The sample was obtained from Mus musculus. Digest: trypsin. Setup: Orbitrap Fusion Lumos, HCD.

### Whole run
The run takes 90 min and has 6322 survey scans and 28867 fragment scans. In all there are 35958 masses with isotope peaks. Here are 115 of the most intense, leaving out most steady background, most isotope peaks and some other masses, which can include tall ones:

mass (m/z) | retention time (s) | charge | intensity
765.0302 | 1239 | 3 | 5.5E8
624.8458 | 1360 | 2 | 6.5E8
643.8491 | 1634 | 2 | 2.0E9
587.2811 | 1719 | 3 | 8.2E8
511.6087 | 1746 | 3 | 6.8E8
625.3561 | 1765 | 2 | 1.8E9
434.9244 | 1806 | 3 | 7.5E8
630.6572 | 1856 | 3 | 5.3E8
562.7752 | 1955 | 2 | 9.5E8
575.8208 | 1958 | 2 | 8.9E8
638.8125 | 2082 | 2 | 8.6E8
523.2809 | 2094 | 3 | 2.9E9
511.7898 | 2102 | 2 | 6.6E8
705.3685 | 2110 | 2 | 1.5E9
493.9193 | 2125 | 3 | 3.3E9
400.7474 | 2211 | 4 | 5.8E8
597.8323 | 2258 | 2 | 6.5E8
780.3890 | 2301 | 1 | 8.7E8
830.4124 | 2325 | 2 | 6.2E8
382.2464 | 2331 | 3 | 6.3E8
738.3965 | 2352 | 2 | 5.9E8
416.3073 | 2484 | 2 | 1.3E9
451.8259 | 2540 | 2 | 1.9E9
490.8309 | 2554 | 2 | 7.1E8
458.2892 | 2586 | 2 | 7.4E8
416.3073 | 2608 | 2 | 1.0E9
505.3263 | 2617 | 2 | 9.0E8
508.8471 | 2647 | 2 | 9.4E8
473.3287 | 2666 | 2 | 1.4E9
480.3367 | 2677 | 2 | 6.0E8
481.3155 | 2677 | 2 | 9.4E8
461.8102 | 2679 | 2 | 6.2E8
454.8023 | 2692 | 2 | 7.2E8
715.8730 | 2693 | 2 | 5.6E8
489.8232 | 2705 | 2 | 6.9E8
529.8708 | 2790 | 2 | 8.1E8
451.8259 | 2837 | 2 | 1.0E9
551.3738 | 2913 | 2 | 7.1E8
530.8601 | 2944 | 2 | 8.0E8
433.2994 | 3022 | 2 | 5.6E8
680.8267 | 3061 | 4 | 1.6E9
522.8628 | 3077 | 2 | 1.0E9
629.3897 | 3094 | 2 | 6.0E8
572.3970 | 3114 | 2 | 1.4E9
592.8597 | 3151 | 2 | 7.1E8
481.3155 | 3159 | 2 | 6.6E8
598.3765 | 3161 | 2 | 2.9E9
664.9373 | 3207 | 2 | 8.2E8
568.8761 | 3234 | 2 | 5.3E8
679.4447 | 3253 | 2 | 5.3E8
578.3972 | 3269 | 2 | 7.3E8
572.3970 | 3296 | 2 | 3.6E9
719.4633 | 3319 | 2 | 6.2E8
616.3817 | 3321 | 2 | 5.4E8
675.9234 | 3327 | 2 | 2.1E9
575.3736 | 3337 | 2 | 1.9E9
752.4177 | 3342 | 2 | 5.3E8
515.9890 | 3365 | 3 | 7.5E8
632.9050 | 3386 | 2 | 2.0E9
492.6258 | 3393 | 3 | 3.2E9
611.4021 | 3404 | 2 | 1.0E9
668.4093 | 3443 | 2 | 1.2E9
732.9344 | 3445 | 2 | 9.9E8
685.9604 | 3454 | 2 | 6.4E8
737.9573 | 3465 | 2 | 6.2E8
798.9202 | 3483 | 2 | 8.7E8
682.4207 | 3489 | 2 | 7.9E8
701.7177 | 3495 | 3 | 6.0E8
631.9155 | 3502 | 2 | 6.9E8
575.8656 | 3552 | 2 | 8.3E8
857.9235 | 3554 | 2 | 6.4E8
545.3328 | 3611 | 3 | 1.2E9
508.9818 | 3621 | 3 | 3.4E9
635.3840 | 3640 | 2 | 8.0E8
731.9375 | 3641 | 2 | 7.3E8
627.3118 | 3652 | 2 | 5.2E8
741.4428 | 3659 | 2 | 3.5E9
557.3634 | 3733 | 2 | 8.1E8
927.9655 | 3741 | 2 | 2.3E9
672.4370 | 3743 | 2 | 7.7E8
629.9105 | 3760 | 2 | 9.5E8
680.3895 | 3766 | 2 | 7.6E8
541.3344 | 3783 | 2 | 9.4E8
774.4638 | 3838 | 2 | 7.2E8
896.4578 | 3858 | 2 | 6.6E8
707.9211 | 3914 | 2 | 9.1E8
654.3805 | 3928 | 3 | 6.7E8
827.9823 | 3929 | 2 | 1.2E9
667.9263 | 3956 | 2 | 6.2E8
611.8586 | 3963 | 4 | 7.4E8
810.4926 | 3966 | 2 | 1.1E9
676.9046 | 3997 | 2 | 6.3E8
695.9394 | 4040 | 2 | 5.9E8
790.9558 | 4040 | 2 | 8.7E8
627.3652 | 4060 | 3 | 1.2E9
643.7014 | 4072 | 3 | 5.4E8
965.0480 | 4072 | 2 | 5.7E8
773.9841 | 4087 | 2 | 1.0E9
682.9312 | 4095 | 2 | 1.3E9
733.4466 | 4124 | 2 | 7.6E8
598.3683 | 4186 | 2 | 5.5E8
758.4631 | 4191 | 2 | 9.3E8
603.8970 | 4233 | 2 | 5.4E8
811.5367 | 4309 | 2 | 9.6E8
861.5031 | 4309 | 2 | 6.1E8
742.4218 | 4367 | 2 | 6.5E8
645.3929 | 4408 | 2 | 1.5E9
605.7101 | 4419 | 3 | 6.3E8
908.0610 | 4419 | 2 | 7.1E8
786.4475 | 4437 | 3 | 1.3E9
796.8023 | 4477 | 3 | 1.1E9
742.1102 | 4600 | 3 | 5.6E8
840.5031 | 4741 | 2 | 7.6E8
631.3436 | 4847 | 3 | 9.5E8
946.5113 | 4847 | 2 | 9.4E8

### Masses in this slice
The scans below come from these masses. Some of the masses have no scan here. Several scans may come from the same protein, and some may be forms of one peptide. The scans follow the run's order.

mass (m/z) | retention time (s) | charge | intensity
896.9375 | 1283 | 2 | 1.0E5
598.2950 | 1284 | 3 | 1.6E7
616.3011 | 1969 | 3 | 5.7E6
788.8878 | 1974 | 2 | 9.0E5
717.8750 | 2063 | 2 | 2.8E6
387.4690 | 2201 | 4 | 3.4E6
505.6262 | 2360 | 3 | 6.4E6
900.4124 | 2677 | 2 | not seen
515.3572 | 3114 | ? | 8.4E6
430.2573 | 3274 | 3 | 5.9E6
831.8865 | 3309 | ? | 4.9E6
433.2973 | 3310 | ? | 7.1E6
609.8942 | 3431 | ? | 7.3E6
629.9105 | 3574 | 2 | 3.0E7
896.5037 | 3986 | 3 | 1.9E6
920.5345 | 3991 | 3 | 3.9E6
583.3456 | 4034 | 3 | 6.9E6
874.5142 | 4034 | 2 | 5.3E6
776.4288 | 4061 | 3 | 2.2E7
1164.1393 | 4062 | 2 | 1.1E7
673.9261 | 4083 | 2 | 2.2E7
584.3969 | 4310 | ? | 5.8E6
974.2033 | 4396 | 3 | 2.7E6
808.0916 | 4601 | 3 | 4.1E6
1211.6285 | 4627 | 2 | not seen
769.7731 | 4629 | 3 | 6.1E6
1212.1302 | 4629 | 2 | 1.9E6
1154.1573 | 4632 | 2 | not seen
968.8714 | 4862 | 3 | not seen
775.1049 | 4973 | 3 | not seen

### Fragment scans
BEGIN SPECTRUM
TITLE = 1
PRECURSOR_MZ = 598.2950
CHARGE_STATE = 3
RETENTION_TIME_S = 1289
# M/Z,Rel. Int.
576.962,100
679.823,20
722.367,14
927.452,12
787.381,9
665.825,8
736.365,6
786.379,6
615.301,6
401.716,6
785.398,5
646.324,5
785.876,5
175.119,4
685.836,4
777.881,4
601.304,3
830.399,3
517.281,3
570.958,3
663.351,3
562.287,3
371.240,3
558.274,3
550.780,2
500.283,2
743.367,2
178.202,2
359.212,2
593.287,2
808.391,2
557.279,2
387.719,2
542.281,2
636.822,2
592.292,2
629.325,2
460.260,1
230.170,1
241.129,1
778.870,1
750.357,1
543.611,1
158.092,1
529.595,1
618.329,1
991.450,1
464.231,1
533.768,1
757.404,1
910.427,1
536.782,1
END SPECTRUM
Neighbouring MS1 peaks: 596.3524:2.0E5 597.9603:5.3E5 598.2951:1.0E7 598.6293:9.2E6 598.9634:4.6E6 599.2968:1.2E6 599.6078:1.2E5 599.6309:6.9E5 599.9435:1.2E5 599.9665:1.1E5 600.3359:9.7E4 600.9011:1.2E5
What each peak is: y1 +R at 175.119, y8 at 991.450, b1 +(+229.16)-E at 359.212, b2 +T at 460.260, b3 +G at 517.281, b4 +E at 646.324, b5^2 +R at 401.716, b8^2 +PSN at 550.780, b9^2 +E at 615.301, b10^2 +E at 679.823, b11^2 +I at 736.365, y1-NH3 at 158.092, y3-CH4SO at 371.240, y4-CH4SO at 500.283, y5-CH4SO at 629.325, y6-CH4SO at 743.367, y7-CH4SO at 830.399, y8-CH4SO at 927.452, b5-NH3 at 785.398, a4 at 618.329, precursor-CH4SO^3 at 576.962, precursor-H2O^3 at 592.292, intact tag at 230.170
Plausible peptides:
1) (+229.16)-ETGERPSNEEIM(+15.99)R (99%)

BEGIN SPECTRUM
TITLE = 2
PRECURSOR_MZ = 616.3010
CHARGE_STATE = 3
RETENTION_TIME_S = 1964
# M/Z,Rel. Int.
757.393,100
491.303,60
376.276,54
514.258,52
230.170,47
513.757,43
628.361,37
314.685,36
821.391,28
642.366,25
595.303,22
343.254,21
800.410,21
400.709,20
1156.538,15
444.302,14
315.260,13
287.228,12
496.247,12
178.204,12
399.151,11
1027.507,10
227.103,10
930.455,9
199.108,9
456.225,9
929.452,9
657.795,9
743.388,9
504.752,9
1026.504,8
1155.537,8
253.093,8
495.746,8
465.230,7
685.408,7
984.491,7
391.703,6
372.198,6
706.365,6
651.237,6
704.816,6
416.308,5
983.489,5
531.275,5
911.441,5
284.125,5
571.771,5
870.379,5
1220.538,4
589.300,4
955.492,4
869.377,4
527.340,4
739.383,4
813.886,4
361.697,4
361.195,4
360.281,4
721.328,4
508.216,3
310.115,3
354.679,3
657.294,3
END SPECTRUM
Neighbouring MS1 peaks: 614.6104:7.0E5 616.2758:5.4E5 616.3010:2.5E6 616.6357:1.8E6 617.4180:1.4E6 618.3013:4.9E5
What each peak is: y1 +K(+229.16) at 376.276, y2 +D at 491.303, y3 +H at 628.361, y3^2 at 314.685, y4 +D at 743.388, y4^2 at 372.198, y5 +G at 800.410, y5^2 at 400.709, y6 +E at 929.452, y6^2 at 465.230, y7 +P at 1026.504, y7^2 at 513.757, b1 +(+229.16)-I at 343.254, b2 +T at 444.302, b4 +M(+15.99)D at 706.365, b5 +D at 821.391, y5-H2O^2 at 391.703, y6-H2O at 911.441, y6-H2O^2 at 456.225, y7-H2O^2 at 504.752, b3-CH4SO at 527.340, b4-CH4SO at 642.366, b5-CH4SO at 757.393, b7-CH4SO at 983.489, b9-CH4SO at 1155.537, a1 at 315.260, a2 at 416.308, internal PE-CO at 199.108, internal PE at 227.103, internal DH at 253.093, internal PEG at 284.125, internal GDH at 310.115, internal DPEG at 399.151, internal PEGDHD at 651.237, intact tag at 230.170, y7^2 M+1 at 514.258, y6 M+1 at 930.455, b7-CH4SO M+1 at 984.491, y7 M+1 at 1027.507
Plausible peptides:
1) (+229.16)-ITM(+15.99)DDPEGDHDK(+229.16) (99%)

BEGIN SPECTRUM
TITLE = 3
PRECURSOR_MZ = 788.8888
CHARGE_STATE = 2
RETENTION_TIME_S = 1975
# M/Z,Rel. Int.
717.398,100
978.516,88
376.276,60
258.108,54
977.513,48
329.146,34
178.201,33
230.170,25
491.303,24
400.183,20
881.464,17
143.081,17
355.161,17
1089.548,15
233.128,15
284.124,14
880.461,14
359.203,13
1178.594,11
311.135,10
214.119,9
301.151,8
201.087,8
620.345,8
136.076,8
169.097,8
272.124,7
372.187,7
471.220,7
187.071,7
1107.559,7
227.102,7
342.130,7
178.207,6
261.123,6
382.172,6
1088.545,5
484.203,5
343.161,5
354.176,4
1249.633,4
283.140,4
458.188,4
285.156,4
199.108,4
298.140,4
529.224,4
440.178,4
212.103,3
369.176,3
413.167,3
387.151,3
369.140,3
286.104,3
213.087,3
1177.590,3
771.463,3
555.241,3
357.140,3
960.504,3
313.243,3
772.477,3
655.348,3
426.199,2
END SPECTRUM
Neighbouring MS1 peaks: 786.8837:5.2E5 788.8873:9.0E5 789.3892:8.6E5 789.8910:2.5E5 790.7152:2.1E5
What each peak is: y1 +K(+229.16) at 376.276, y2 +D at 491.303, y3 +E at 620.345, y4 +P at 717.398, y5 +Y at 880.461, y6 +P at 977.513, y8 +AE at 1177.590, b2 +AA at 143.081, b3 +D at 258.108, b4 +A at 329.146, b5 +A at 400.183, b6 +A at 471.220, y7-H2O at 1088.545, b4-H2O at 311.135, b5-H2O at 382.172, a4 at 301.151, a5 at 372.187, internal AD at 187.071, internal EP-CO at 199.108, internal AE at 201.087, internal AAA at 214.119, internal EP at 227.102, internal PY-CO at 233.128, internal PY at 261.123, internal AAE at 272.124, internal AEP at 298.140, internal PED at 342.130, internal AAAE at 343.161, internal AAEP at 369.176, immonium Y at 136.076, intact tag at 230.170
Plausible peptides:
1) AADAAAEPYPEDK(+229.16) (99%)

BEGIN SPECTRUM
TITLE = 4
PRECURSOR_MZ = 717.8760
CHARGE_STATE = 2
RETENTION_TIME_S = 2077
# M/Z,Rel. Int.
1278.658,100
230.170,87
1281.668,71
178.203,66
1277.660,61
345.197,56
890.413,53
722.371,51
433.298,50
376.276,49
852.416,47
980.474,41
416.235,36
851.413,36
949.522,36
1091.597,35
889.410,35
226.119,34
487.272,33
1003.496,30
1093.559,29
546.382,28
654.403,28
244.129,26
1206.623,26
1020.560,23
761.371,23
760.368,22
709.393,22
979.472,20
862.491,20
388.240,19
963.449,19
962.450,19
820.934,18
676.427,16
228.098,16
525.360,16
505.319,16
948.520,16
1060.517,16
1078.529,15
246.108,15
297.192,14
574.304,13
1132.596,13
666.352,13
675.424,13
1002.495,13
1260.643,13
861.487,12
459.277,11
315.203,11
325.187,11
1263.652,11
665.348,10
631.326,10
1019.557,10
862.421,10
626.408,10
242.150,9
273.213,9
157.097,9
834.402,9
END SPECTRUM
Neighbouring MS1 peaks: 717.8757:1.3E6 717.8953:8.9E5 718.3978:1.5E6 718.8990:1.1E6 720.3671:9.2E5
What each peak is: y1 +K(+229.16) at 376.276, y2 +E at 505.319, y3 +C(+57.02) at 665.348, y4 +G at 722.371, y5 +E at 851.413, y6 +Q at 979.472, y9 +SVL at 1278.658, b2 +VG at 157.097, b3 +S at 244.129, y6-NH3 at 962.450, y9-H2O at 1260.643, b3-H2O at 226.119, b4-H2O at 325.187, intact tag at 230.170, y6-NH3 M+1 at 963.449
Plausible peptides:
1) VGSVLQEGC(+57.02)EK(+229.16) (99%)

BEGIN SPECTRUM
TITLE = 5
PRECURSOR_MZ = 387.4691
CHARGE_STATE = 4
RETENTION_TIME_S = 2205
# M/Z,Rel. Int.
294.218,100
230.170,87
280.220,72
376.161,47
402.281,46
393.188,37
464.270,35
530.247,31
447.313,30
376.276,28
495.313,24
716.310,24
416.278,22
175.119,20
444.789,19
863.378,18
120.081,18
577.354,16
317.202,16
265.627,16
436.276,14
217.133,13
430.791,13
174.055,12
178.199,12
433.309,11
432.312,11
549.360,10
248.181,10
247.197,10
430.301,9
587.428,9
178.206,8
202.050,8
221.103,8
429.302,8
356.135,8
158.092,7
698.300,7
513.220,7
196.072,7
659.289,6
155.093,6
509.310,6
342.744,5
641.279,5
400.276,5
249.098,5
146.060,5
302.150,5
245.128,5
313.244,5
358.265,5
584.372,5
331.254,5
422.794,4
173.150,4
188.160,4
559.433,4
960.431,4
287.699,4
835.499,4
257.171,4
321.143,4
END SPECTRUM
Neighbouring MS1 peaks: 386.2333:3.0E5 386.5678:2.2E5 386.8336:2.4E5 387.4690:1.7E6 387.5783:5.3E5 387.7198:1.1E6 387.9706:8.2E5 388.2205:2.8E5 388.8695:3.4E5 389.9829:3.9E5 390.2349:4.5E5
What each peak is: y1 +R at 175.119, y2 +W(+31.99) at 393.188, y3 +H at 530.247, y3^2 at 265.627, y4 +E at 659.289, y5 +G at 716.310, y6 +F at 863.378, y7 +P at 960.431, b1 +(+229.16)-K(+229.16) at 587.428, b1^2 at 294.218, b2^2 +P at 342.744, b3^2 +F at 416.278, b4^2 +G at 444.789, b5^2 +E at 509.310, y1-NH3 at 158.092, y2-NH3 at 376.161, y3-NH3 at 513.220, y4-H2O at 641.279, y4-H2O^2 at 321.143, y5-H2O at 698.300, b4-NH3^2 at 436.276, a1 at 559.433, internal PF-CO at 217.133, internal PF at 245.128, internal PFG at 302.150, internal HW(+31.99) at 356.135, immonium F at 120.081, intact tag at 230.170
Plausible peptides:
1) (+229.16)-K(+229.16)PFGEHW(+31.99)R (90%)

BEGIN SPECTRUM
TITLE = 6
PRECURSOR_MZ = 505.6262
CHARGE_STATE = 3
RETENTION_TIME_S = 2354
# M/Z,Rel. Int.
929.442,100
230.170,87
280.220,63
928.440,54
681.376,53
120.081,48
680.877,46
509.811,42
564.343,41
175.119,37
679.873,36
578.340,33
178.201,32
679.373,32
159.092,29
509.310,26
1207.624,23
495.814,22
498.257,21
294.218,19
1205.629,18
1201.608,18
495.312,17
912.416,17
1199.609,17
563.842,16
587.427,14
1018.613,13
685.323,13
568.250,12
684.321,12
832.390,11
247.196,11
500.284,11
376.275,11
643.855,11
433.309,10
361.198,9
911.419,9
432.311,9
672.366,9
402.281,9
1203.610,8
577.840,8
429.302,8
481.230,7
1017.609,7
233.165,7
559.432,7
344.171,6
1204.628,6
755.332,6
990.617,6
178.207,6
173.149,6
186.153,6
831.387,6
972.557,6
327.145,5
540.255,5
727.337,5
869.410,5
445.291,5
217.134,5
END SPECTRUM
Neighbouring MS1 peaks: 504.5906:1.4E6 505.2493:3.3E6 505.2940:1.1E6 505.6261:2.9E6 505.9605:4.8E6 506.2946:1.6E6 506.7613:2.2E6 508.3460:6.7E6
Relative to scan 5, this peptide measures about 31.99 Da lighter. Shared peaks include scan 5's b1, b1^2, b5^2 and y1. Moved by the same mass: that scan's y2 to 361.198, y3 to 498.257, y5 to 684.321, y6 to 831.387, y7 to 928.440.
What each peak is: y1 +R at 175.119, y2 +W at 361.198, y3 +H at 498.257, y5 +GE at 684.321, y6 +F at 831.387, y7 +P at 928.440, b1 +(+229.16)-K(+229.16) at 587.427, b1^2 at 294.218, b5 at 1017.609, b5^2 at 509.310, b6^2 +H at 577.840, y2-NH3 at 344.171, y3-NH3 at 481.230, y7-NH3 at 911.419, a1 at 559.432, internal PFGEH at 568.250, immonium F at 120.081, immonium W at 159.092, intact tag at 230.170
Plausible peptides:
1) (+229.16)-K(+229.16)PFGEHWR (99%)

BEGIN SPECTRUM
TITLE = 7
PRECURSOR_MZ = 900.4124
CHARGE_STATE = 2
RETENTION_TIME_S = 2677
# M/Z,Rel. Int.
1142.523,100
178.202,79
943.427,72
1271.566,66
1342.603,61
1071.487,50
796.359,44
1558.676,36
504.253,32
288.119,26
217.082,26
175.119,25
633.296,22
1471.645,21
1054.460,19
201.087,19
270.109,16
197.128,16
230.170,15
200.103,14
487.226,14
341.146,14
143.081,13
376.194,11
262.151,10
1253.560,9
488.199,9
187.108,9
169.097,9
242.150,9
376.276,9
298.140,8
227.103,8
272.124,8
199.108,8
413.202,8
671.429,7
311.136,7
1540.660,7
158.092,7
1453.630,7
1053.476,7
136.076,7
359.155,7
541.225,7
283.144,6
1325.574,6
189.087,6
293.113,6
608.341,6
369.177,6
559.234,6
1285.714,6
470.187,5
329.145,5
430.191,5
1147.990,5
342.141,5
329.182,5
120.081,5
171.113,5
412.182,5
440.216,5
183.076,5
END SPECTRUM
What each peak is: nothing assigned
Plausible peptides: none found

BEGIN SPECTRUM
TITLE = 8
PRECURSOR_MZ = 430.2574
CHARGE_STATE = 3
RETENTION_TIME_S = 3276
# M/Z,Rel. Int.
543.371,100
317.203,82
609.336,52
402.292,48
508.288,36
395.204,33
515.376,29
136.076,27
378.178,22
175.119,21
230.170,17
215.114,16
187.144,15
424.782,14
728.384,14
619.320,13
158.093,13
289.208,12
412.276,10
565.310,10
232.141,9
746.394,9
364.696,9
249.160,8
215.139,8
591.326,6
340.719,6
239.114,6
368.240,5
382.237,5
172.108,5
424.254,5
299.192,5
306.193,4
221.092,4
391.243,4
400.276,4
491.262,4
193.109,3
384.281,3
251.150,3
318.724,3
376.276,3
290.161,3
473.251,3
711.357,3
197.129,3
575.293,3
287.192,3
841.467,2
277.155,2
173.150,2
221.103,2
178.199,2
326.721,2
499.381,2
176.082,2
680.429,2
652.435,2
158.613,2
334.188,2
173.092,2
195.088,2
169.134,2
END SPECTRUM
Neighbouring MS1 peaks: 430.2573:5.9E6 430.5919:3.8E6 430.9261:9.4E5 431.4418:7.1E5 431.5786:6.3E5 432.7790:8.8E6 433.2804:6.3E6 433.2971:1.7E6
What each peak is: y1 +R at 175.119, y2 +G at 232.141, y3 +Y at 395.204, y4 +L at 508.288, y5 +T at 609.336, y6 +H at 746.394, b1 +(+229.16)-S at 317.203, b3 +LL at 543.371, b4 +H at 680.429, b4^2 at 340.719, b5^2 +T at 391.243, y1-NH3 at 158.093, y2-NH3 at 215.114, y3-NH3 at 378.178, y4-NH3 at 491.262, y5-H2O at 591.326, y6-H2O at 728.384, y6-H2O^2 at 364.696, y7-H2O at 841.467, b2-H2O at 412.276, b5-H2O^2 at 382.237, a1 at 289.208, a2 at 402.292, a3 at 515.376, a4 at 652.435, precursor-H2O^3 at 424.254, internal TL-CO at 187.144, internal TL-H2O at 197.129, internal TL at 215.139, internal YG at 221.092, internal HT-H2O at 221.103, internal HT at 239.114, internal LY-CO at 249.160, internal LH at 251.150, internal LY at 277.155, immonium Y at 136.076, intact tag at 230.170
Plausible peptides:
1) (+229.16)-SLLHTLYGR (99%)

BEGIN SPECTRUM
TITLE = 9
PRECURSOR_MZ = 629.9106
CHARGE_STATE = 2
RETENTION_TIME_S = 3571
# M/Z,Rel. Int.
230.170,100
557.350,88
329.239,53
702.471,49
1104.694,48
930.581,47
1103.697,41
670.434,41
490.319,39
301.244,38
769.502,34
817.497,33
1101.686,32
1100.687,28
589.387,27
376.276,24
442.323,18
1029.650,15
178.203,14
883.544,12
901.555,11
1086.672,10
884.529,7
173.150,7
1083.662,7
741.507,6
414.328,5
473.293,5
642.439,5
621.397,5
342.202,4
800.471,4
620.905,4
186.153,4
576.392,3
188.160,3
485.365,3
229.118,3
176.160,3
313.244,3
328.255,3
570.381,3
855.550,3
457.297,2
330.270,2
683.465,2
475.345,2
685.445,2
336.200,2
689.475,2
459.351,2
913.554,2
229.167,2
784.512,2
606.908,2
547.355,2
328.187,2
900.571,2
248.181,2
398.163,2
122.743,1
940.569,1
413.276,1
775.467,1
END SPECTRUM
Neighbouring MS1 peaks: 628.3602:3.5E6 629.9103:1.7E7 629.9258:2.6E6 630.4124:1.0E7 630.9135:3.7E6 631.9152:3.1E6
What each peak is: y1 +K(+229.16) at 376.276, y2 +N at 490.319, y3 +V at 589.387, y4 +L at 702.471, y5 +D at 817.497, y6 +I at 930.581, b1 +(+229.16)-V at 329.239, b2 +I at 442.323, b3 +D at 557.350, b4 +L at 670.434, b5 +V at 769.502, b6 +N at 883.544, y2-NH3 at 473.293, y4-NH3 at 685.445, y5-NH3 at 800.471, y6-NH3 at 913.554, a1 at 301.244, a2 at 414.328, a4 at 642.439, a5 at 741.507, a6 at 855.550, precursor-H2O^2 at 620.905, precursor-NH3^2 at 621.397, internal ID at 229.118, internal DLV at 328.187, internal IDL at 342.202, intact tag at 230.170
Plausible peptides:
1) (+229.16)-VIDLVNK(+229.16) (99%)
Likely interfering peptide: (+229.16)-VAGILTVK(+229.16) [z=2] - b3 at 457.297, y2 at 475.345, b4 at 570.381, y3 at 576.392, b5 at 683.465, y4 at 689.475, b6 at 784.512

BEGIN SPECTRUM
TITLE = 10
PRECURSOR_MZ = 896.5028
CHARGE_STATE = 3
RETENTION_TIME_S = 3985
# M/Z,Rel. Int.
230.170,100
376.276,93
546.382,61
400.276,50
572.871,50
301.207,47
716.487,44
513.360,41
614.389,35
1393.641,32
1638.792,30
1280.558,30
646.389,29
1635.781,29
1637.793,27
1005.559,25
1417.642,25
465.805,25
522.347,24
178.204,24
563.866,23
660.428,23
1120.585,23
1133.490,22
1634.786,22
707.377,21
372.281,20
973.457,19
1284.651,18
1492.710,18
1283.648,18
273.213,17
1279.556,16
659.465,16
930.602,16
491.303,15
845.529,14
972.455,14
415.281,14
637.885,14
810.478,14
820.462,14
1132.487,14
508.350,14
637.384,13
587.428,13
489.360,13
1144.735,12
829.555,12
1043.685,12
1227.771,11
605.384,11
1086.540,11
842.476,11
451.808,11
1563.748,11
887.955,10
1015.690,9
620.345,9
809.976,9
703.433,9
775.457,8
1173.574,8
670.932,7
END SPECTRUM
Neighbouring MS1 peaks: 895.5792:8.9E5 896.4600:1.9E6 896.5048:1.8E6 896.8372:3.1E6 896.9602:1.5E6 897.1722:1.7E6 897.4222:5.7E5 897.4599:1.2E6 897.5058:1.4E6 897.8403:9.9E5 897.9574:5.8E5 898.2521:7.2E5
What each peak is: y1 +K(+229.16) at 376.276, y2 +L at 489.360, y3 +G at 546.382, y4 +L at 659.465, y5 +G at 716.487, y6 +E at 845.529, y7 +C(+57.02) at 1005.559, y8 +D at 1120.585, y9 +Y at 1283.648, b1 +(+229.16)-K(+229.16) at 587.428, b3 +IE at 829.555, b3^2 at 415.281, b4 +T at 930.602, b4^2 at 465.805, b5 +I at 1043.685, b5^2 at 522.347, b6 +T at 1144.735, b6^2 at 572.871, b7^2 +M(+15.99) at 646.389, b6-H2O^2 at 563.866, b7-CH4SO at 1227.771, b7-H2O^2 at 637.384, b9-H2O^2 at 775.457, a5 at 1015.690, intact tag at 230.170, b7-H2O^2 M+1 at 637.885, y9 M+1 at 1284.651
Plausible peptides:
1) (+229.16)-K(+229.16)IETITM(+15.99)IYDC(+57.02)EGLGLK(+229.16) (99%)

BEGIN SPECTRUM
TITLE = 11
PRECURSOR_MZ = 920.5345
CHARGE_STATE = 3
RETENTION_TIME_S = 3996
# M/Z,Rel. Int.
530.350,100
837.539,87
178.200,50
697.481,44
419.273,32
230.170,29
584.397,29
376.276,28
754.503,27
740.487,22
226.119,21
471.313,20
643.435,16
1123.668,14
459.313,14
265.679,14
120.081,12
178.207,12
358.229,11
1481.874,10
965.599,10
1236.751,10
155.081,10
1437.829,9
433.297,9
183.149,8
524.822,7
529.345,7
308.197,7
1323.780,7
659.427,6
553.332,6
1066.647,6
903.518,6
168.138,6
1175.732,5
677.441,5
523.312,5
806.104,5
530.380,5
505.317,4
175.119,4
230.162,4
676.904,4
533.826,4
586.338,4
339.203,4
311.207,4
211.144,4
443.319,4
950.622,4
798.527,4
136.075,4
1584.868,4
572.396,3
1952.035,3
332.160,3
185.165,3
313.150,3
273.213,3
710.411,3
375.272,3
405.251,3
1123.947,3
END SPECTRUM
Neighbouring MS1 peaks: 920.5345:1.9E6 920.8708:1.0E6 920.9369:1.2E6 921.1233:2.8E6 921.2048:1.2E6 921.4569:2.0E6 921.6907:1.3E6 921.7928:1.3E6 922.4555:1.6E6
What each peak is: y1 +K(+229.16) at 376.276, y2 +G at 433.297, y3 +P at 530.350, y3^2 at 265.679, y4 +L at 643.435, y5 +P at 740.487, y6 +P at 837.539, y6^2 at 419.273, y7 +L at 950.622, y10 +PGA at 1175.732, b1 +(+229.16)-Q at 358.229, b2 +I at 471.313, b3 +L at 584.397, b4 +L at 697.481, b5 +G at 754.503, b7 +PN at 965.599, b8 +T at 1066.647, b9 +G at 1123.668, b10 +L at 1236.751, b11 +S at 1323.780, b13 +GG at 1437.829, b14 +M(+15.99) at 1584.868, a2 at 443.319, internal GP at 155.081, internal LP-CO at 183.149, internal LP at 211.144, internal PGA at 226.119, internal LPP at 308.197, internal PNT at 313.150, internal PGAL at 339.203, internal PPLP at 405.251, intact tag at 230.170
Plausible peptides:
1) (+229.16)-QILLGPNTGLSGGM(+15.99)PGALPPLPGK(+229.16) (99%)

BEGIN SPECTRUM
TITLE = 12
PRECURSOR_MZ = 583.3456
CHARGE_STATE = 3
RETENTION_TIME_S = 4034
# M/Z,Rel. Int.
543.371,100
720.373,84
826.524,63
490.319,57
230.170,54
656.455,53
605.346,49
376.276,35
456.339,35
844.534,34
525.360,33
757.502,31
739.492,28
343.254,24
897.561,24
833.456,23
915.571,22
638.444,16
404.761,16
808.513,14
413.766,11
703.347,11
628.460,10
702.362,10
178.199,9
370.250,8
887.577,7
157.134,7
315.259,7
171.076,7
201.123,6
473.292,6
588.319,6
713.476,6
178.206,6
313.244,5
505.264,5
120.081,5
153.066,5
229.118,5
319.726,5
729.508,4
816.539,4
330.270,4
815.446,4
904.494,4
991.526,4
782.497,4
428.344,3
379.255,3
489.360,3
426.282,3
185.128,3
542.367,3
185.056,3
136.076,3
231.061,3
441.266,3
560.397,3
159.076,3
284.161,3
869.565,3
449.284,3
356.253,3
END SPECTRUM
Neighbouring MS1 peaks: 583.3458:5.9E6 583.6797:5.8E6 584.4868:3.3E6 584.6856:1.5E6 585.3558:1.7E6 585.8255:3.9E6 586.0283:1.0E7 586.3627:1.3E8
What each peak is: y1 +K(+229.16) at 376.276, y2 +N at 490.319, y3 +D at 605.346, y4 +D at 720.373, y5 +L at 833.456, y6 +A at 904.494, y7 +S at 991.526, b1 +(+229.16)-L at 343.254, b2 +I at 456.339, b3 +S at 543.371, b4 +L at 656.455, b5 +T at 757.502, b6 +S at 844.534, b7 +A at 915.571, y2-NH3 at 473.292, y3-NH3 at 588.319, y4-H2O at 702.362, y4-NH3 at 703.347, y5-H2O at 815.446, b3-H2O at 525.360, b4-H2O at 638.444, b5-H2O at 739.492, b6-H2O at 826.524, b7-H2O at 897.561, a1 at 315.259, a2 at 428.344, a4 at 628.460, a5 at 729.508, a6 at 816.539, a7 at 887.577, internal AL-CO at 157.134, internal SA at 159.076, internal AL at 185.128, internal IS at 201.123, internal LD at 229.118, internal DD at 231.061, intact tag at 230.170
Plausible peptides:
1) (+229.16)-LISLTSALDDNK(+229.16) (99%)

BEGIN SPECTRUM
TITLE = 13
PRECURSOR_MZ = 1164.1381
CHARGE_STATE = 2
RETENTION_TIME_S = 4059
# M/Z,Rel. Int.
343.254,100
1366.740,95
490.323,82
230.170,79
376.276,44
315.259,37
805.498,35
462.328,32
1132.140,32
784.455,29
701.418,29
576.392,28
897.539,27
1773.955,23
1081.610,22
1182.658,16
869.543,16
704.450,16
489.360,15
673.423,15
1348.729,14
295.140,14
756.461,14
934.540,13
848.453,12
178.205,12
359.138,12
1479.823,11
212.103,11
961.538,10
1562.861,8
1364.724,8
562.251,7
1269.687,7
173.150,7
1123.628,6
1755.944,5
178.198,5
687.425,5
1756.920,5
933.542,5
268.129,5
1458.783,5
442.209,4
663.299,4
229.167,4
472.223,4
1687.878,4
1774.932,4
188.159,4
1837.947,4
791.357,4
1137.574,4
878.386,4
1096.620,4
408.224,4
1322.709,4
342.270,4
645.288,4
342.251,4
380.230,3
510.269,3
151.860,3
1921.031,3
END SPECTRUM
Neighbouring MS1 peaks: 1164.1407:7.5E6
What each peak is: y1 +K(+229.16) at 376.276, y2 +I at 489.360, y3 +S at 576.392, y4 +Q at 704.450, y5 +T at 805.498, y6 +E at 934.540, y7 +F at 1081.610, y8 +T at 1182.658, y9 +S at 1269.687, y10 +P at 1366.740, y11 +L at 1479.823, y14 +PNM(+15.99) at 1837.947, b1 +(+229.16)-L at 343.254, b2 +F at 490.323, b4 +PN at 701.418, b5 +M(+15.99) at 848.453, b6 +L at 961.538, y4-NH3 at 687.425, y10-H2O at 1348.729, y12-CH4SO at 1562.861, y14-CH4SO at 1773.955, y15-CH4SO at 1921.031, b5-CH4SO at 784.455, b6-CH4SO at 897.539, b11-CH4SO at 1458.783, b13-CH4SO at 1687.878, b14-CH4SO at 1774.932, a1 at 315.259, a2 at 462.328, a4 at 673.423, a6 at 933.542, precursor-CH4SO^2 at 1132.140, internal PN at 212.103, internal PNM(+15.99) at 359.138, internal PNM(+15.99)L at 472.223, internal PSTFE at 562.251, internal PSTFET at 663.299, intact tag at 230.170
Plausible peptides:
1) (+229.16)-LFPNM(+15.99)LPSTFETQSIK(+229.16) (99%)

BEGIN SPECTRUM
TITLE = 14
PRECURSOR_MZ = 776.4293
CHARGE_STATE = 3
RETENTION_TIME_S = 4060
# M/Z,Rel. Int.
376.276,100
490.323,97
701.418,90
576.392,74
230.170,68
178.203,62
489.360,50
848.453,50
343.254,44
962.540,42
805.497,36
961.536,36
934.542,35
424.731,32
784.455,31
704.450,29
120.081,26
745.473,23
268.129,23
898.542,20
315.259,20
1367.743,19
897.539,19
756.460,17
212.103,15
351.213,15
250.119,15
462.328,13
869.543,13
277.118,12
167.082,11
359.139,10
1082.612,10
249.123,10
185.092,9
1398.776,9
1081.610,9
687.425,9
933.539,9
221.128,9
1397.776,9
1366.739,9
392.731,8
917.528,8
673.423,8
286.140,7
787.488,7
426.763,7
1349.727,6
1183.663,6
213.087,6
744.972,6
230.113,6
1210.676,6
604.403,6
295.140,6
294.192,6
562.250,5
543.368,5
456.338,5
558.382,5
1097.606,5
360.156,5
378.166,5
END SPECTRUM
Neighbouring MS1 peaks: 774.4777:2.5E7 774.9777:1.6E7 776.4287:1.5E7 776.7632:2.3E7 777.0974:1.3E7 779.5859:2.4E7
Same neutral mass as scan 13, in a different charge state and at about the same time. The peaks in common include scan 13's y1, y2, y3, y4, y5, y6, y7 and y10.
What each peak is: y1 +K(+229.16) at 376.276, y2 +I at 489.360, y3 +S at 576.392, y4 +Q at 704.450, y5 +T at 805.497, y6 +E at 934.542, y7 +F at 1081.610, y10 +PST at 1366.739, b1 +(+229.16)-L at 343.254, b2 +F at 490.323, b4 +PN at 701.418, b5 +M(+15.99) at 848.453, b6 +L at 961.536, y3-H2O at 558.382, y4-NH3 at 687.425, y5-H2O at 787.488, b5-CH4SO at 784.455, b6-CH4SO at 897.539, a1 at 315.259, a2 at 462.328, a4 at 673.423, a6 at 933.539, internal PS-H2O at 167.082, internal PS at 185.092, internal PN at 212.103, internal TF-CO at 221.128, internal TQ at 230.113, internal TF at 249.123, internal PST-H2O at 268.129, internal FE at 277.118, internal PST at 286.140, internal PNM(+15.99) at 359.139, internal TFE-H2O at 360.156, internal TFE at 378.166, internal PSTFE at 562.250, immonium F at 120.081, intact tag at 230.170, b6-CH4SO M+1 at 898.542, b6 M+1 at 962.540, y7 M+1 at 1082.612
Plausible peptides:
1) (+229.16)-LFPNM(+15.99)LPSTFETQSIK(+229.16) (99%)

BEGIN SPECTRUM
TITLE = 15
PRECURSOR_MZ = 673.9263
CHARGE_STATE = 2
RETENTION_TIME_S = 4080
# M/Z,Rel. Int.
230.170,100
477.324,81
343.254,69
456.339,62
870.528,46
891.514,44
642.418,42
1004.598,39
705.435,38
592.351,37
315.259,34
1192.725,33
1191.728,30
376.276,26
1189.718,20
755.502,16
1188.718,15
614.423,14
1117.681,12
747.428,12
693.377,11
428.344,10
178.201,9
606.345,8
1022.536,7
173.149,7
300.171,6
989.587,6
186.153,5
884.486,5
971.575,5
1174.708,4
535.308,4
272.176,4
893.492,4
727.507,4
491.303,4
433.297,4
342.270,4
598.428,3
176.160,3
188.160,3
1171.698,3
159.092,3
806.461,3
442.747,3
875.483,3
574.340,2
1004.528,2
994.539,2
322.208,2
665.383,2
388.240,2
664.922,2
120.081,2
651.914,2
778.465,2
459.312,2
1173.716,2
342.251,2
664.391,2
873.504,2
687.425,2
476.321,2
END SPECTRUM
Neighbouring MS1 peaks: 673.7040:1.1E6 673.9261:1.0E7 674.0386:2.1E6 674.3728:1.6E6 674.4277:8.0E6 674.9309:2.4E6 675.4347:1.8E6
What each peak is: y1 +K(+229.16) at 376.276, y2 +T at 477.324, y3 +D at 592.351, y4 +I at 705.435, y5 +W at 891.514, y6 +L at 1004.598, b1 +(+229.16)-L at 343.254, b2 +L at 456.339, b3 +W at 642.418, b4 +I at 755.502, b5 +D at 870.528, b6 +T at 971.575, y2-H2O at 459.312, y3-H2O at 574.340, y4-H2O at 687.425, y5-H2O at 873.504, a1 at 315.259, a2 at 428.344, a3 at 614.423, a4 at 727.507, precursor-H2O^2 at 664.922, internal LW-CO at 272.176, internal LW at 300.171, immonium W at 159.092, intact tag at 230.170
Plausible peptides:
1) (+229.16)-LLWIDTK(+229.16) (99%)

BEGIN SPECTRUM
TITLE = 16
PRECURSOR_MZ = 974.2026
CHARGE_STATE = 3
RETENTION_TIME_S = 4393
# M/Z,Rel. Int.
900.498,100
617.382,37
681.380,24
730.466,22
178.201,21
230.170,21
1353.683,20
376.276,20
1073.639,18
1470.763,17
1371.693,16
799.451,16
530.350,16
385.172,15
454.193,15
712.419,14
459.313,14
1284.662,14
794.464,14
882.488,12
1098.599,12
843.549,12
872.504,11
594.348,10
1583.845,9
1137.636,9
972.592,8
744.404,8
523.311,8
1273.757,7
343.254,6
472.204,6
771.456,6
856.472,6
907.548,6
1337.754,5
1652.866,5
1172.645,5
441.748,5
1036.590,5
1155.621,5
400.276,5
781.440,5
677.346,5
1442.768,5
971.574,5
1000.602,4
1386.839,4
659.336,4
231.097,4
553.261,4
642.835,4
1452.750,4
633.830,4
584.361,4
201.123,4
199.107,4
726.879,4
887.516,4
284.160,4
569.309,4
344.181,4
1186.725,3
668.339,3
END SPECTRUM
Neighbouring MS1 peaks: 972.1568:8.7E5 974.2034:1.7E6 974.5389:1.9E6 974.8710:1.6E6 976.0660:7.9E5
What each peak is: y1 +K(+229.16) at 376.276, y2 +M(+15.99) at 523.311, y3 +A at 594.348, y4 +S at 681.380, y5 +I at 794.464, y6 +L at 907.548, y7 +E at 1036.590, y8 +T at 1137.636, y10 +SI at 1337.754, b1 +(+229.16)-L at 343.254, b2 +G at 400.276, b4 +PS at 584.361, b5 +Q at 712.419, b6 +S at 799.451, b7 +T at 900.498, b9 +PT at 1098.599, b10 +G at 1155.621, b11 +E at 1284.662, b12 +S at 1371.693, b13 +V at 1470.763, b14 +I at 1583.845, y2-CH4SO at 459.313, y3-CH4SO at 530.350, y4-CH4SO at 617.382, y5-CH4SO at 730.466, y6-CH4SO at 843.549, y7-CH4SO at 972.592, y8-CH4SO at 1073.639, y9-CH4SO at 1186.725, y10-CH4SO at 1273.757, y11-CH4SO at 1386.839, b6-H2O at 781.440, b7-H2O at 882.488, b12-H2O at 1353.683, b13-H2O at 1452.750, b15-H2O at 1652.866, a6 at 771.456, a7 at 872.504, a13 at 1442.768, internal TP at 199.107, internal IS at 201.123, internal TE at 231.097, internal ITE at 344.181, internal PTGE at 385.172, internal PTGES at 472.204, intact tag at 230.170
Plausible peptides:
1) (+229.16)-LGPSQSTPTGESVISITELISAM(+15.99)K(+229.16) (99%)

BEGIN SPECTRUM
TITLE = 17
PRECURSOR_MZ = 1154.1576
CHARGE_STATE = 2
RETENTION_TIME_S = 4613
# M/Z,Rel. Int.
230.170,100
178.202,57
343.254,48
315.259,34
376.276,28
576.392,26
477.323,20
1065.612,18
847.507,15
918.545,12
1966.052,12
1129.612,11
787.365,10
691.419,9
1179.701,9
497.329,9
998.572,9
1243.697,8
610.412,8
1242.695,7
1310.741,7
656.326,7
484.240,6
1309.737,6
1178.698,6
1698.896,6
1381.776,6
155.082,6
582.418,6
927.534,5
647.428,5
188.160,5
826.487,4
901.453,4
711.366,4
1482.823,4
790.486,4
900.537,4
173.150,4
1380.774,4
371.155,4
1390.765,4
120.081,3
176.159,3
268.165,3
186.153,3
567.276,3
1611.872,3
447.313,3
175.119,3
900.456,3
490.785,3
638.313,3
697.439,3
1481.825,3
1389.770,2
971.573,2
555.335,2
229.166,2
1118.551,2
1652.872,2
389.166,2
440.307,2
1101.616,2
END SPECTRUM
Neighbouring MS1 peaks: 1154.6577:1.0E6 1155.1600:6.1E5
What each peak is: y1 +K(+229.16) at 376.276, y2 +T at 477.323, y3 +V at 576.392, y4 +D at 691.419, y5 +V at 790.486, y6 +G at 847.507, y7 +A at 918.545, y8 +F at 1065.612, y9 +I at 1178.698, y10 +M at 1309.737, y11 +A at 1380.774, y12 +T at 1481.825, b1 +(+229.16)-L at 343.254, b2 +P at 440.307, b3 +G at 497.329, b4 +I at 610.412, b5 +S at 697.439, b6 +E at 826.487, b7 +T at 927.534, b8 +A at 998.572, b9 +M at 1129.612, b10 +I at 1242.695, b11 +F at 1389.770, y7-H2O at 900.537, a1 at 315.259, a4 at 582.418, a9 at 1101.616, internal PG at 155.082, internal PGI at 268.165, internal SETA at 389.166, internal PGISE at 484.240, immonium F at 120.081, intact tag at 230.170, y9 M+1 at 1179.701, b10 M+1 at 1243.697, y10 M+1 at 1310.741, y11 M+1 at 1381.776, b11 M+1 at 1390.765, y12 M+1 at 1482.823
Plausible peptides:
1) (+229.16)-LPGISETAMIFAGVDVTK(+229.16) (99%)

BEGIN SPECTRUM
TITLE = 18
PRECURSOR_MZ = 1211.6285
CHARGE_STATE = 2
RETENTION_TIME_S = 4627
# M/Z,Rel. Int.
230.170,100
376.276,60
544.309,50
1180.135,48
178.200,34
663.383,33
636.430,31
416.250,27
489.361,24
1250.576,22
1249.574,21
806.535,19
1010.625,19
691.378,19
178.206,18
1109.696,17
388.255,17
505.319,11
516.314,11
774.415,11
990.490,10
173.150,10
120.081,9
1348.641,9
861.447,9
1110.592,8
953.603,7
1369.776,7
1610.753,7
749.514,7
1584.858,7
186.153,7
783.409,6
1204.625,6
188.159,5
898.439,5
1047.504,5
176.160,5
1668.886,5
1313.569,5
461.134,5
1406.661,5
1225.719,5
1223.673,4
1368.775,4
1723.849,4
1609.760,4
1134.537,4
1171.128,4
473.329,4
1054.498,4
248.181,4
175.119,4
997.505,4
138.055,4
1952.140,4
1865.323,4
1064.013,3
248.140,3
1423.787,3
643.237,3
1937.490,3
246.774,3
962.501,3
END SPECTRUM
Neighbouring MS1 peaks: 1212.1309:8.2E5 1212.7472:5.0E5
What each peak is: y1 +K(+229.16) at 376.276, y2 +L at 489.361, y3 +F at 636.430, y4 +I at 749.514, y5 +G at 806.535, y6 +F at 953.603, y7 +G at 1010.625, y8 +V at 1109.696, y11 +GSD at 1368.775, y13 +SE at 1584.858, b1 +(+229.16)-W at 416.250, b2 +Q at 544.309, b3 +F at 691.378, b6 +M(+15.99)SE at 1054.498, b9 +GSD at 1313.569, b4-CH4SO at 774.415, b5-CH4SO at 861.447, b6-CH4SO at 990.490, b8-CH4SO at 1134.537, b9-CH4SO at 1249.574, b10-CH4SO at 1348.641, b13-CH4SO at 1609.760, a1 at 388.255, a2 at 516.314, a3 at 663.383, immonium F at 120.081, intact tag at 230.170, b9-CH4SO M+1 at 1250.576, y11 M+1 at 1369.776, b13-CH4SO M+1 at 1610.753
Plausible peptides:
1) (+229.16)-WQFM(+15.99)SEGSDVGFGIFLK(+229.16) (99%)

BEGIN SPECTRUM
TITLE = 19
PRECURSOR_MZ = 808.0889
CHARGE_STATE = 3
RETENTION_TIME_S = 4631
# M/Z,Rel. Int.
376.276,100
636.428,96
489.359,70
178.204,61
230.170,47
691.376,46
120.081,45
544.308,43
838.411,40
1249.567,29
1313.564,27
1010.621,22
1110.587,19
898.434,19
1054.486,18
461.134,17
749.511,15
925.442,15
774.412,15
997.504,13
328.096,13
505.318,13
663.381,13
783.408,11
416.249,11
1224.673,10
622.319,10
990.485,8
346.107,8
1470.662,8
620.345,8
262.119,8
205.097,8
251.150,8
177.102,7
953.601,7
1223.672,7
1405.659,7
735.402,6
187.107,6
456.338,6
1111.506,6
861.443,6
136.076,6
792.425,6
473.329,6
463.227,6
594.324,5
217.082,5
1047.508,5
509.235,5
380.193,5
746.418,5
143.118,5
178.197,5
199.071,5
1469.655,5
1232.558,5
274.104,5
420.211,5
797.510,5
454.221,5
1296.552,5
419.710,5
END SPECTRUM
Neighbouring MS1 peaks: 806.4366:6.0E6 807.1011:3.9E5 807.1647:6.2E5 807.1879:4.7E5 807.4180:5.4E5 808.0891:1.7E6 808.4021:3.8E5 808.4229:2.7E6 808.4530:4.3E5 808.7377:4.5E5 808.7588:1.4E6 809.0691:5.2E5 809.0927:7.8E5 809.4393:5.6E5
The same neutral mass as scan 18, at another charge and at about the same time. The peaks in common include scan 18's b6, b9, y1, y2, y3, y4, y6 and y7.
What each peak is: y1 +K(+229.16) at 376.276, y2 +L at 489.359, y3 +F at 636.428, y4 +I at 749.511, y6 +FG at 953.601, y7 +G at 1010.621, b1 +(+229.16)-W at 416.249, b2 +Q at 544.308, b3 +F at 691.376, b4 +M(+15.99) at 838.411, b5 +S at 925.442, b6 +E at 1054.486, b7 +G at 1111.506, b9 +SD at 1313.564, b11 +VG at 1469.655, b4-CH4SO at 774.412, b5-CH4SO at 861.443, b6-CH4SO at 990.485, b7-CH4SO at 1047.508, b9-CH4SO at 1249.567, b11-CH4SO at 1405.659, a3 at 663.381, internal GF-CO at 177.102, internal SE-H2O at 199.071, internal GF at 205.097, internal SE at 217.082, internal GFG at 262.119, internal SEG at 274.104, immonium F at 120.081, intact tag at 230.170, b11 M+1 at 1470.662
Plausible peptides:
1) (+229.16)-WQFM(+15.99)SEGSDVGFGIFLK(+229.16) (99%)

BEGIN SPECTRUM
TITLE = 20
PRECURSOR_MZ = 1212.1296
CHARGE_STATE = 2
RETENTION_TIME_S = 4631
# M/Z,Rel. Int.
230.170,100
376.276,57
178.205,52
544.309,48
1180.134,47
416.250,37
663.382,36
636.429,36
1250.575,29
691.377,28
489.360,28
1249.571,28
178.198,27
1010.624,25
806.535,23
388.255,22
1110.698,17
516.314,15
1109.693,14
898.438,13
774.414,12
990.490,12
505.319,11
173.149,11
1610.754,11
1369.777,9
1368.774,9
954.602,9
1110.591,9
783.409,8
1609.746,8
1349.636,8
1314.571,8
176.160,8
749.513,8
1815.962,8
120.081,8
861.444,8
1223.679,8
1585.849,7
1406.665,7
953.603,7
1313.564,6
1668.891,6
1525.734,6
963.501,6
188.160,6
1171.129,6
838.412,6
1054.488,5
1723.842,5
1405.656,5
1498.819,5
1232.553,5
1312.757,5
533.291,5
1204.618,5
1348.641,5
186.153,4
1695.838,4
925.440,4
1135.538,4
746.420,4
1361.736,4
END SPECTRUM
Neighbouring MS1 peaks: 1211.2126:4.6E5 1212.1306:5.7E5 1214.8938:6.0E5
What each peak is: y1 +K(+229.16) at 376.276, y2 +L at 489.360, y3 +F at 636.429, y4 +I at 749.513, y5 +G at 806.535, y6 +F at 953.603, y7 +G at 1010.624, y8 +V at 1109.693, y11 +GSD at 1368.774, b1 +(+229.16)-W at 416.250, b2 +Q at 544.309, b3 +F at 691.377, b4 +M(+15.99) at 838.412, b5 +S at 925.440, b6 +E at 1054.488, b9 +GSD at 1313.564, b4-CH4SO at 774.414, b5-CH4SO at 861.444, b6-CH4SO at 990.490, b9-CH4SO at 1249.571, b10-CH4SO at 1348.641, b11-CH4SO at 1405.656, b13-CH4SO at 1609.746, a1 at 388.255, a2 at 516.314, a3 at 663.382, immonium F at 120.081, intact tag at 230.170, y6 M+1 at 954.602, y8 M+1 at 1110.698, b9-CH4SO M+1 at 1250.575, b9 M+1 at 1314.571, b10-CH4SO M+1 at 1349.636, y11 M+1 at 1369.777, b11-CH4SO M+1 at 1406.665, b13-CH4SO M+1 at 1610.754
Plausible peptides:
1) (+229.16)-WQFM(+15.99)SEGSDVGFGIFLK(+229.16) picked at isotope +1 (99%)

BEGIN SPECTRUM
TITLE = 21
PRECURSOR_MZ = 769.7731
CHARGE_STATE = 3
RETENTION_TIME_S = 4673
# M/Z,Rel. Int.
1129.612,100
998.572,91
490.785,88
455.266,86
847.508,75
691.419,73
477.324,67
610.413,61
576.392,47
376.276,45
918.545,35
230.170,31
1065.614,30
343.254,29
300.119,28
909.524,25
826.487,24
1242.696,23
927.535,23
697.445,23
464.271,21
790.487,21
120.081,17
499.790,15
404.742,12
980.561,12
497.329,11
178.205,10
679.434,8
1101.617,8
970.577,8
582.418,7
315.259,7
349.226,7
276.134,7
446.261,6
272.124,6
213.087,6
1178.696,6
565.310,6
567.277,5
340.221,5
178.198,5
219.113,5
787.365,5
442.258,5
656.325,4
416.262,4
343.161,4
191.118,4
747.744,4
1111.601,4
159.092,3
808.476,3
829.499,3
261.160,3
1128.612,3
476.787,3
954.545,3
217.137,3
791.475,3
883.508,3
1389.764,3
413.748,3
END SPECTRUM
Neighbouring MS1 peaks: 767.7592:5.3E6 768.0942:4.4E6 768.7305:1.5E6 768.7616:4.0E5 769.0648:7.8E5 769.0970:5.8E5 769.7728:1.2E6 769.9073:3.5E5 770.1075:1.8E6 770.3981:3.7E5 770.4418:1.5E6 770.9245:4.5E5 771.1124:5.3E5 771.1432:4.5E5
The same neutral mass as scan 17, in a different charge state. The peaks in common include that scan's y2, y3, y4, y5, y6, y7, y8 and y9.
What each peak is: y1 +K(+229.16) at 376.276, y2 +T at 477.324, y3 +V at 576.392, y4 +D at 691.419, y5 +V at 790.487, y6 +G at 847.508, y7 +A at 918.545, y8 +F at 1065.614, y9 +I at 1178.696, b1 +(+229.16)-L at 343.254, b3 +PG at 497.329, b4 +I at 610.413, b5 +S at 697.445, b6 +E at 826.487, b7 +T at 927.535, b8 +A at 998.572, b9 +M at 1129.612, b10 +I at 1242.696, b11 +F at 1389.764, y6-H2O at 829.499, b5-H2O at 679.434, b6-H2O at 808.476, b7-H2O at 909.524, b8-H2O at 980.561, b9-H2O at 1111.601, a1 at 315.259, a4 at 582.418, a8 at 970.577, a9 at 1101.617, internal FA-CO at 191.118, internal FA at 219.113, internal IF at 261.160, internal GVD at 272.124, internal FAG at 276.134, internal AGVD at 343.161, immonium F at 120.081, intact tag at 230.170
Plausible peptides:
1) (+229.16)-LPGISETAMIFAGVDVTK(+229.16) (99%)

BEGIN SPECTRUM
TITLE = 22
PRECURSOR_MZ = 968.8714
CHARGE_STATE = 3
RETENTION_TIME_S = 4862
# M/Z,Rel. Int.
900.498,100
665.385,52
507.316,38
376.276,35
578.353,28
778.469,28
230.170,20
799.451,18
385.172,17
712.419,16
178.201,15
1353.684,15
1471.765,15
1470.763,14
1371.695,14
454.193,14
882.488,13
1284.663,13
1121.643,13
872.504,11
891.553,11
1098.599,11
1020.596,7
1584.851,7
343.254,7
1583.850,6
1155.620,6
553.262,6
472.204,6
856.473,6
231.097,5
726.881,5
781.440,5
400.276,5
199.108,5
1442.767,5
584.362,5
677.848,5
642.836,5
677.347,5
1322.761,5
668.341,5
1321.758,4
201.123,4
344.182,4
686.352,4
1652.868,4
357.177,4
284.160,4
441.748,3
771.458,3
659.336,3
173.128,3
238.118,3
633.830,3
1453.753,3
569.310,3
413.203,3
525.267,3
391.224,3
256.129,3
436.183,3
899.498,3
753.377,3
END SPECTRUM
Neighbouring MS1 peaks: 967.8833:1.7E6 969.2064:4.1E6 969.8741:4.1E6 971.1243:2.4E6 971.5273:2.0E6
Against scan 16, this peptide measures about 15.99 Da lighter. Recurring here: that scan's b7, b9, b10, b11, b12, b13, b14 and y1. Shifted by that mass: that scan's y2 to 507.316, y3 to 578.353, y4 to 665.385, y5 to 778.469, y6 to 891.553.
What each peak is: y1 +K(+229.16) at 376.276, y2 +M at 507.316, y3 +A at 578.353, y4 +S at 665.385, y5 +I at 778.469, y6 +L at 891.553, y7 +E at 1020.596, y8 +T at 1121.643, y10 +SI at 1321.758, b1 +(+229.16)-L at 343.254, b2 +G at 400.276, b4 +PS at 584.362, b5 +Q at 712.419, b6 +S at 799.451, b7 +T at 900.498, b9 +PT at 1098.599, b10 +G at 1155.620, b11 +E at 1284.663, b12 +S at 1371.695, b13 +V at 1470.763, b14 +I at 1583.850, b6-H2O at 781.440, b7-H2O at 882.488, b12-H2O at 1353.684, b15-H2O at 1652.868, a6 at 771.458, a7 at 872.504, a13 at 1442.767, internal IS-CO at 173.128, internal TP at 199.108, internal IS at 201.123, internal TE at 231.097, internal PTG-H2O at 238.118, internal PTG at 256.129, internal ITE at 344.182, internal TPTG at 357.177, internal PTGE at 385.172, internal PTGES at 472.204, intact tag at 230.170, y10 M+1 at 1322.761, b13 M+1 at 1471.765, b14 M+1 at 1584.851
Plausible peptides:
1) (+229.16)-LGPSQSTPTGESVISITELISAMK(+229.16) (99%)

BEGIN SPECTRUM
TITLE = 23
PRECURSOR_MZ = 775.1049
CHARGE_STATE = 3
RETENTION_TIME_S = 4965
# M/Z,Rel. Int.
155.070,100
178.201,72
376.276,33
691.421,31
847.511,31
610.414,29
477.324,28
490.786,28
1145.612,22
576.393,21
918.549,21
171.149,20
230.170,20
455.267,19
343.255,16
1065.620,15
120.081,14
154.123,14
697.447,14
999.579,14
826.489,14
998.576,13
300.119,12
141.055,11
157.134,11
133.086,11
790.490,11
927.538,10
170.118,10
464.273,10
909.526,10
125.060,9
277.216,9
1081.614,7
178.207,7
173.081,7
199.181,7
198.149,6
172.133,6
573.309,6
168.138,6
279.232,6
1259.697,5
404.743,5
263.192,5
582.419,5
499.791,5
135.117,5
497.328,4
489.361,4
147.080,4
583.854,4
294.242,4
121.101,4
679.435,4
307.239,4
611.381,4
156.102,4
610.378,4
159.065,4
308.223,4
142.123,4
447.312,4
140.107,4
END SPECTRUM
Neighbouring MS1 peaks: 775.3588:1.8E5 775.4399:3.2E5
Compared with scan 17, this peptide measures about 15.99 Da heavier. Shared peaks include that scan's y1, y2, y3, y4, y5, y6, y7 and y8. Shifted by that mass: that scan's b9 to 1145.612.
What each peak is: y1 +K(+229.16) at 376.276, y2 +T at 477.324, y3 +V at 576.393, y4 +D at 691.421, y5 +V at 790.490, y6 +G at 847.511, y7 +A at 918.549, y8 +F at 1065.620, b1 +(+229.16)-L at 343.255, b3 +PG at 497.328, b4 +I at 610.414, b5 +S at 697.447, b6 +E at 826.489, b7 +T at 927.538, b8 +A at 998.576, b9 +M(+15.99) at 1145.612, b5-H2O at 679.435, b7-H2O at 909.526, b9-CH4SO at 1081.614, a4 at 582.419, immonium F at 120.081, intact tag at 230.170, b8 M+1 at 999.579
Plausible peptides:
1) (+229.16)-LPGISETAM(+15.99)IFAGVDVTK(+229.16) (99%)

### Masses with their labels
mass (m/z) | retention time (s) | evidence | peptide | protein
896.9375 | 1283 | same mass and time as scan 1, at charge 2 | (+229.16)-ETGERPSNEEIM(+15.99)R | Letm1
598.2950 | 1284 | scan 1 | (+229.16)-ETGERPSNEEIM(+15.99)R | Letm1
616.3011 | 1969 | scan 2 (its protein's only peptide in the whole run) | (+229.16)-ITM(+15.99)DDPEGDHDK(+229.16) | Dhrs7l (rests on one peptide)
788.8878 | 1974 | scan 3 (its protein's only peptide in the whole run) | AADAAAEPYPEDK(+229.16) | Micu1 (rests on one peptide)
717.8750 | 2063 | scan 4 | VGSVLQEGC(+57.02)EK(+229.16) | Sdha
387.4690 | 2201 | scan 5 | (+229.16)-K(+229.16)PFGEHW(+31.99)R | Sdha
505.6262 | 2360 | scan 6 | (+229.16)-K(+229.16)PFGEHWR | Sdha
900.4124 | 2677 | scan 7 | unlabelled | -
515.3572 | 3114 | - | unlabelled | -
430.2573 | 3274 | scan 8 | (+229.16)-SLLHTLYGR | Sdha
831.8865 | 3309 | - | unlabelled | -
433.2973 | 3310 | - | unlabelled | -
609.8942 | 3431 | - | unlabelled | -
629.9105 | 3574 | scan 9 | (+229.16)-VIDLVNK(+229.16) | Letm1
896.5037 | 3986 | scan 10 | (+229.16)-K(+229.16)IETITM(+15.99)IYDC(+57.02)EGLGLK(+229.16) | Sec14l2
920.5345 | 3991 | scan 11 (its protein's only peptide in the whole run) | (+229.16)-QILLGPNTGLSGGM(+15.99)PGALPPLPGK(+229.16) | Tomm22 (rests on one peptide)
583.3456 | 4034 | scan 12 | (+229.16)-LISLTSALDDNK(+229.16) | Letm1
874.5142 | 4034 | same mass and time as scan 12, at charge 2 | (+229.16)-LISLTSALDDNK(+229.16) | Letm1
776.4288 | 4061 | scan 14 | (+229.16)-LFPNM(+15.99)LPSTFETQSIK(+229.16) | Letm1
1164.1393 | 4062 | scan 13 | (+229.16)-LFPNM(+15.99)LPSTFETQSIK(+229.16) | Letm1
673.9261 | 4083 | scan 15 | (+229.16)-LLWIDTK(+229.16) | Letm1 (or a close relative)
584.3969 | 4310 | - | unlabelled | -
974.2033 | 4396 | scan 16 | (+229.16)-LGPSQSTPTGESVISITELISAM(+15.99)K(+229.16) | Letm1
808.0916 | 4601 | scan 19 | (+229.16)-WQFM(+15.99)SEGSDVGFGIFLK(+229.16) | Sec14l2
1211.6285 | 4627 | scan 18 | (+229.16)-WQFM(+15.99)SEGSDVGFGIFLK(+229.16) | Sec14l2
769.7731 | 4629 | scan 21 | (+229.16)-LPGISETAMIFAGVDVTK(+229.16) | Sdha
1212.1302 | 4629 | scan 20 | (+229.16)-WQFM(+15.99)SEGSDVGFGIFLK(+229.16) picked at isotope +1 | Sec14l2
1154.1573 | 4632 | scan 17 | (+229.16)-LPGISETAMIFAGVDVTK(+229.16) | Sdha
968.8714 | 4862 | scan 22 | (+229.16)-LGPSQSTPTGESVISITELISAMK(+229.16) | Letm1
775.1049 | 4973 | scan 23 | (+229.16)-LPGISETAM(+15.99)IFAGVDVTK(+229.16) | Sdha

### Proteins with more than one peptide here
- Scans 1, 9, 12, 13, 14, 15, 16 and 22: 6 peptides of Mitochondrial proton/calcium exchanger protein (Letm1, Q9Z2I0). These scans cover residues 169-175, 230-245, 294-306, 634-657, 667-678 and 690-696 of its 738 residues. 1 of the peptides could also come from a close relative.
- Scans 4, 5, 6, 8, 17, 21 and 23: 4 peptides of Succinate dehydrogenase [ubiquinone] flavoprotein subunit, mitochondrial (Sdha, Q8K2B3). These scans cover residues 199-207, 380-397, 528-538 and 616-623 of its 664 residues.
- Scans 10, 18, 19 and 20: 2 peptides of SEC14-like protein 2 (Sec14l2, Q99J08). These scans cover residues 145-161 and 305-321 of its 403 residues.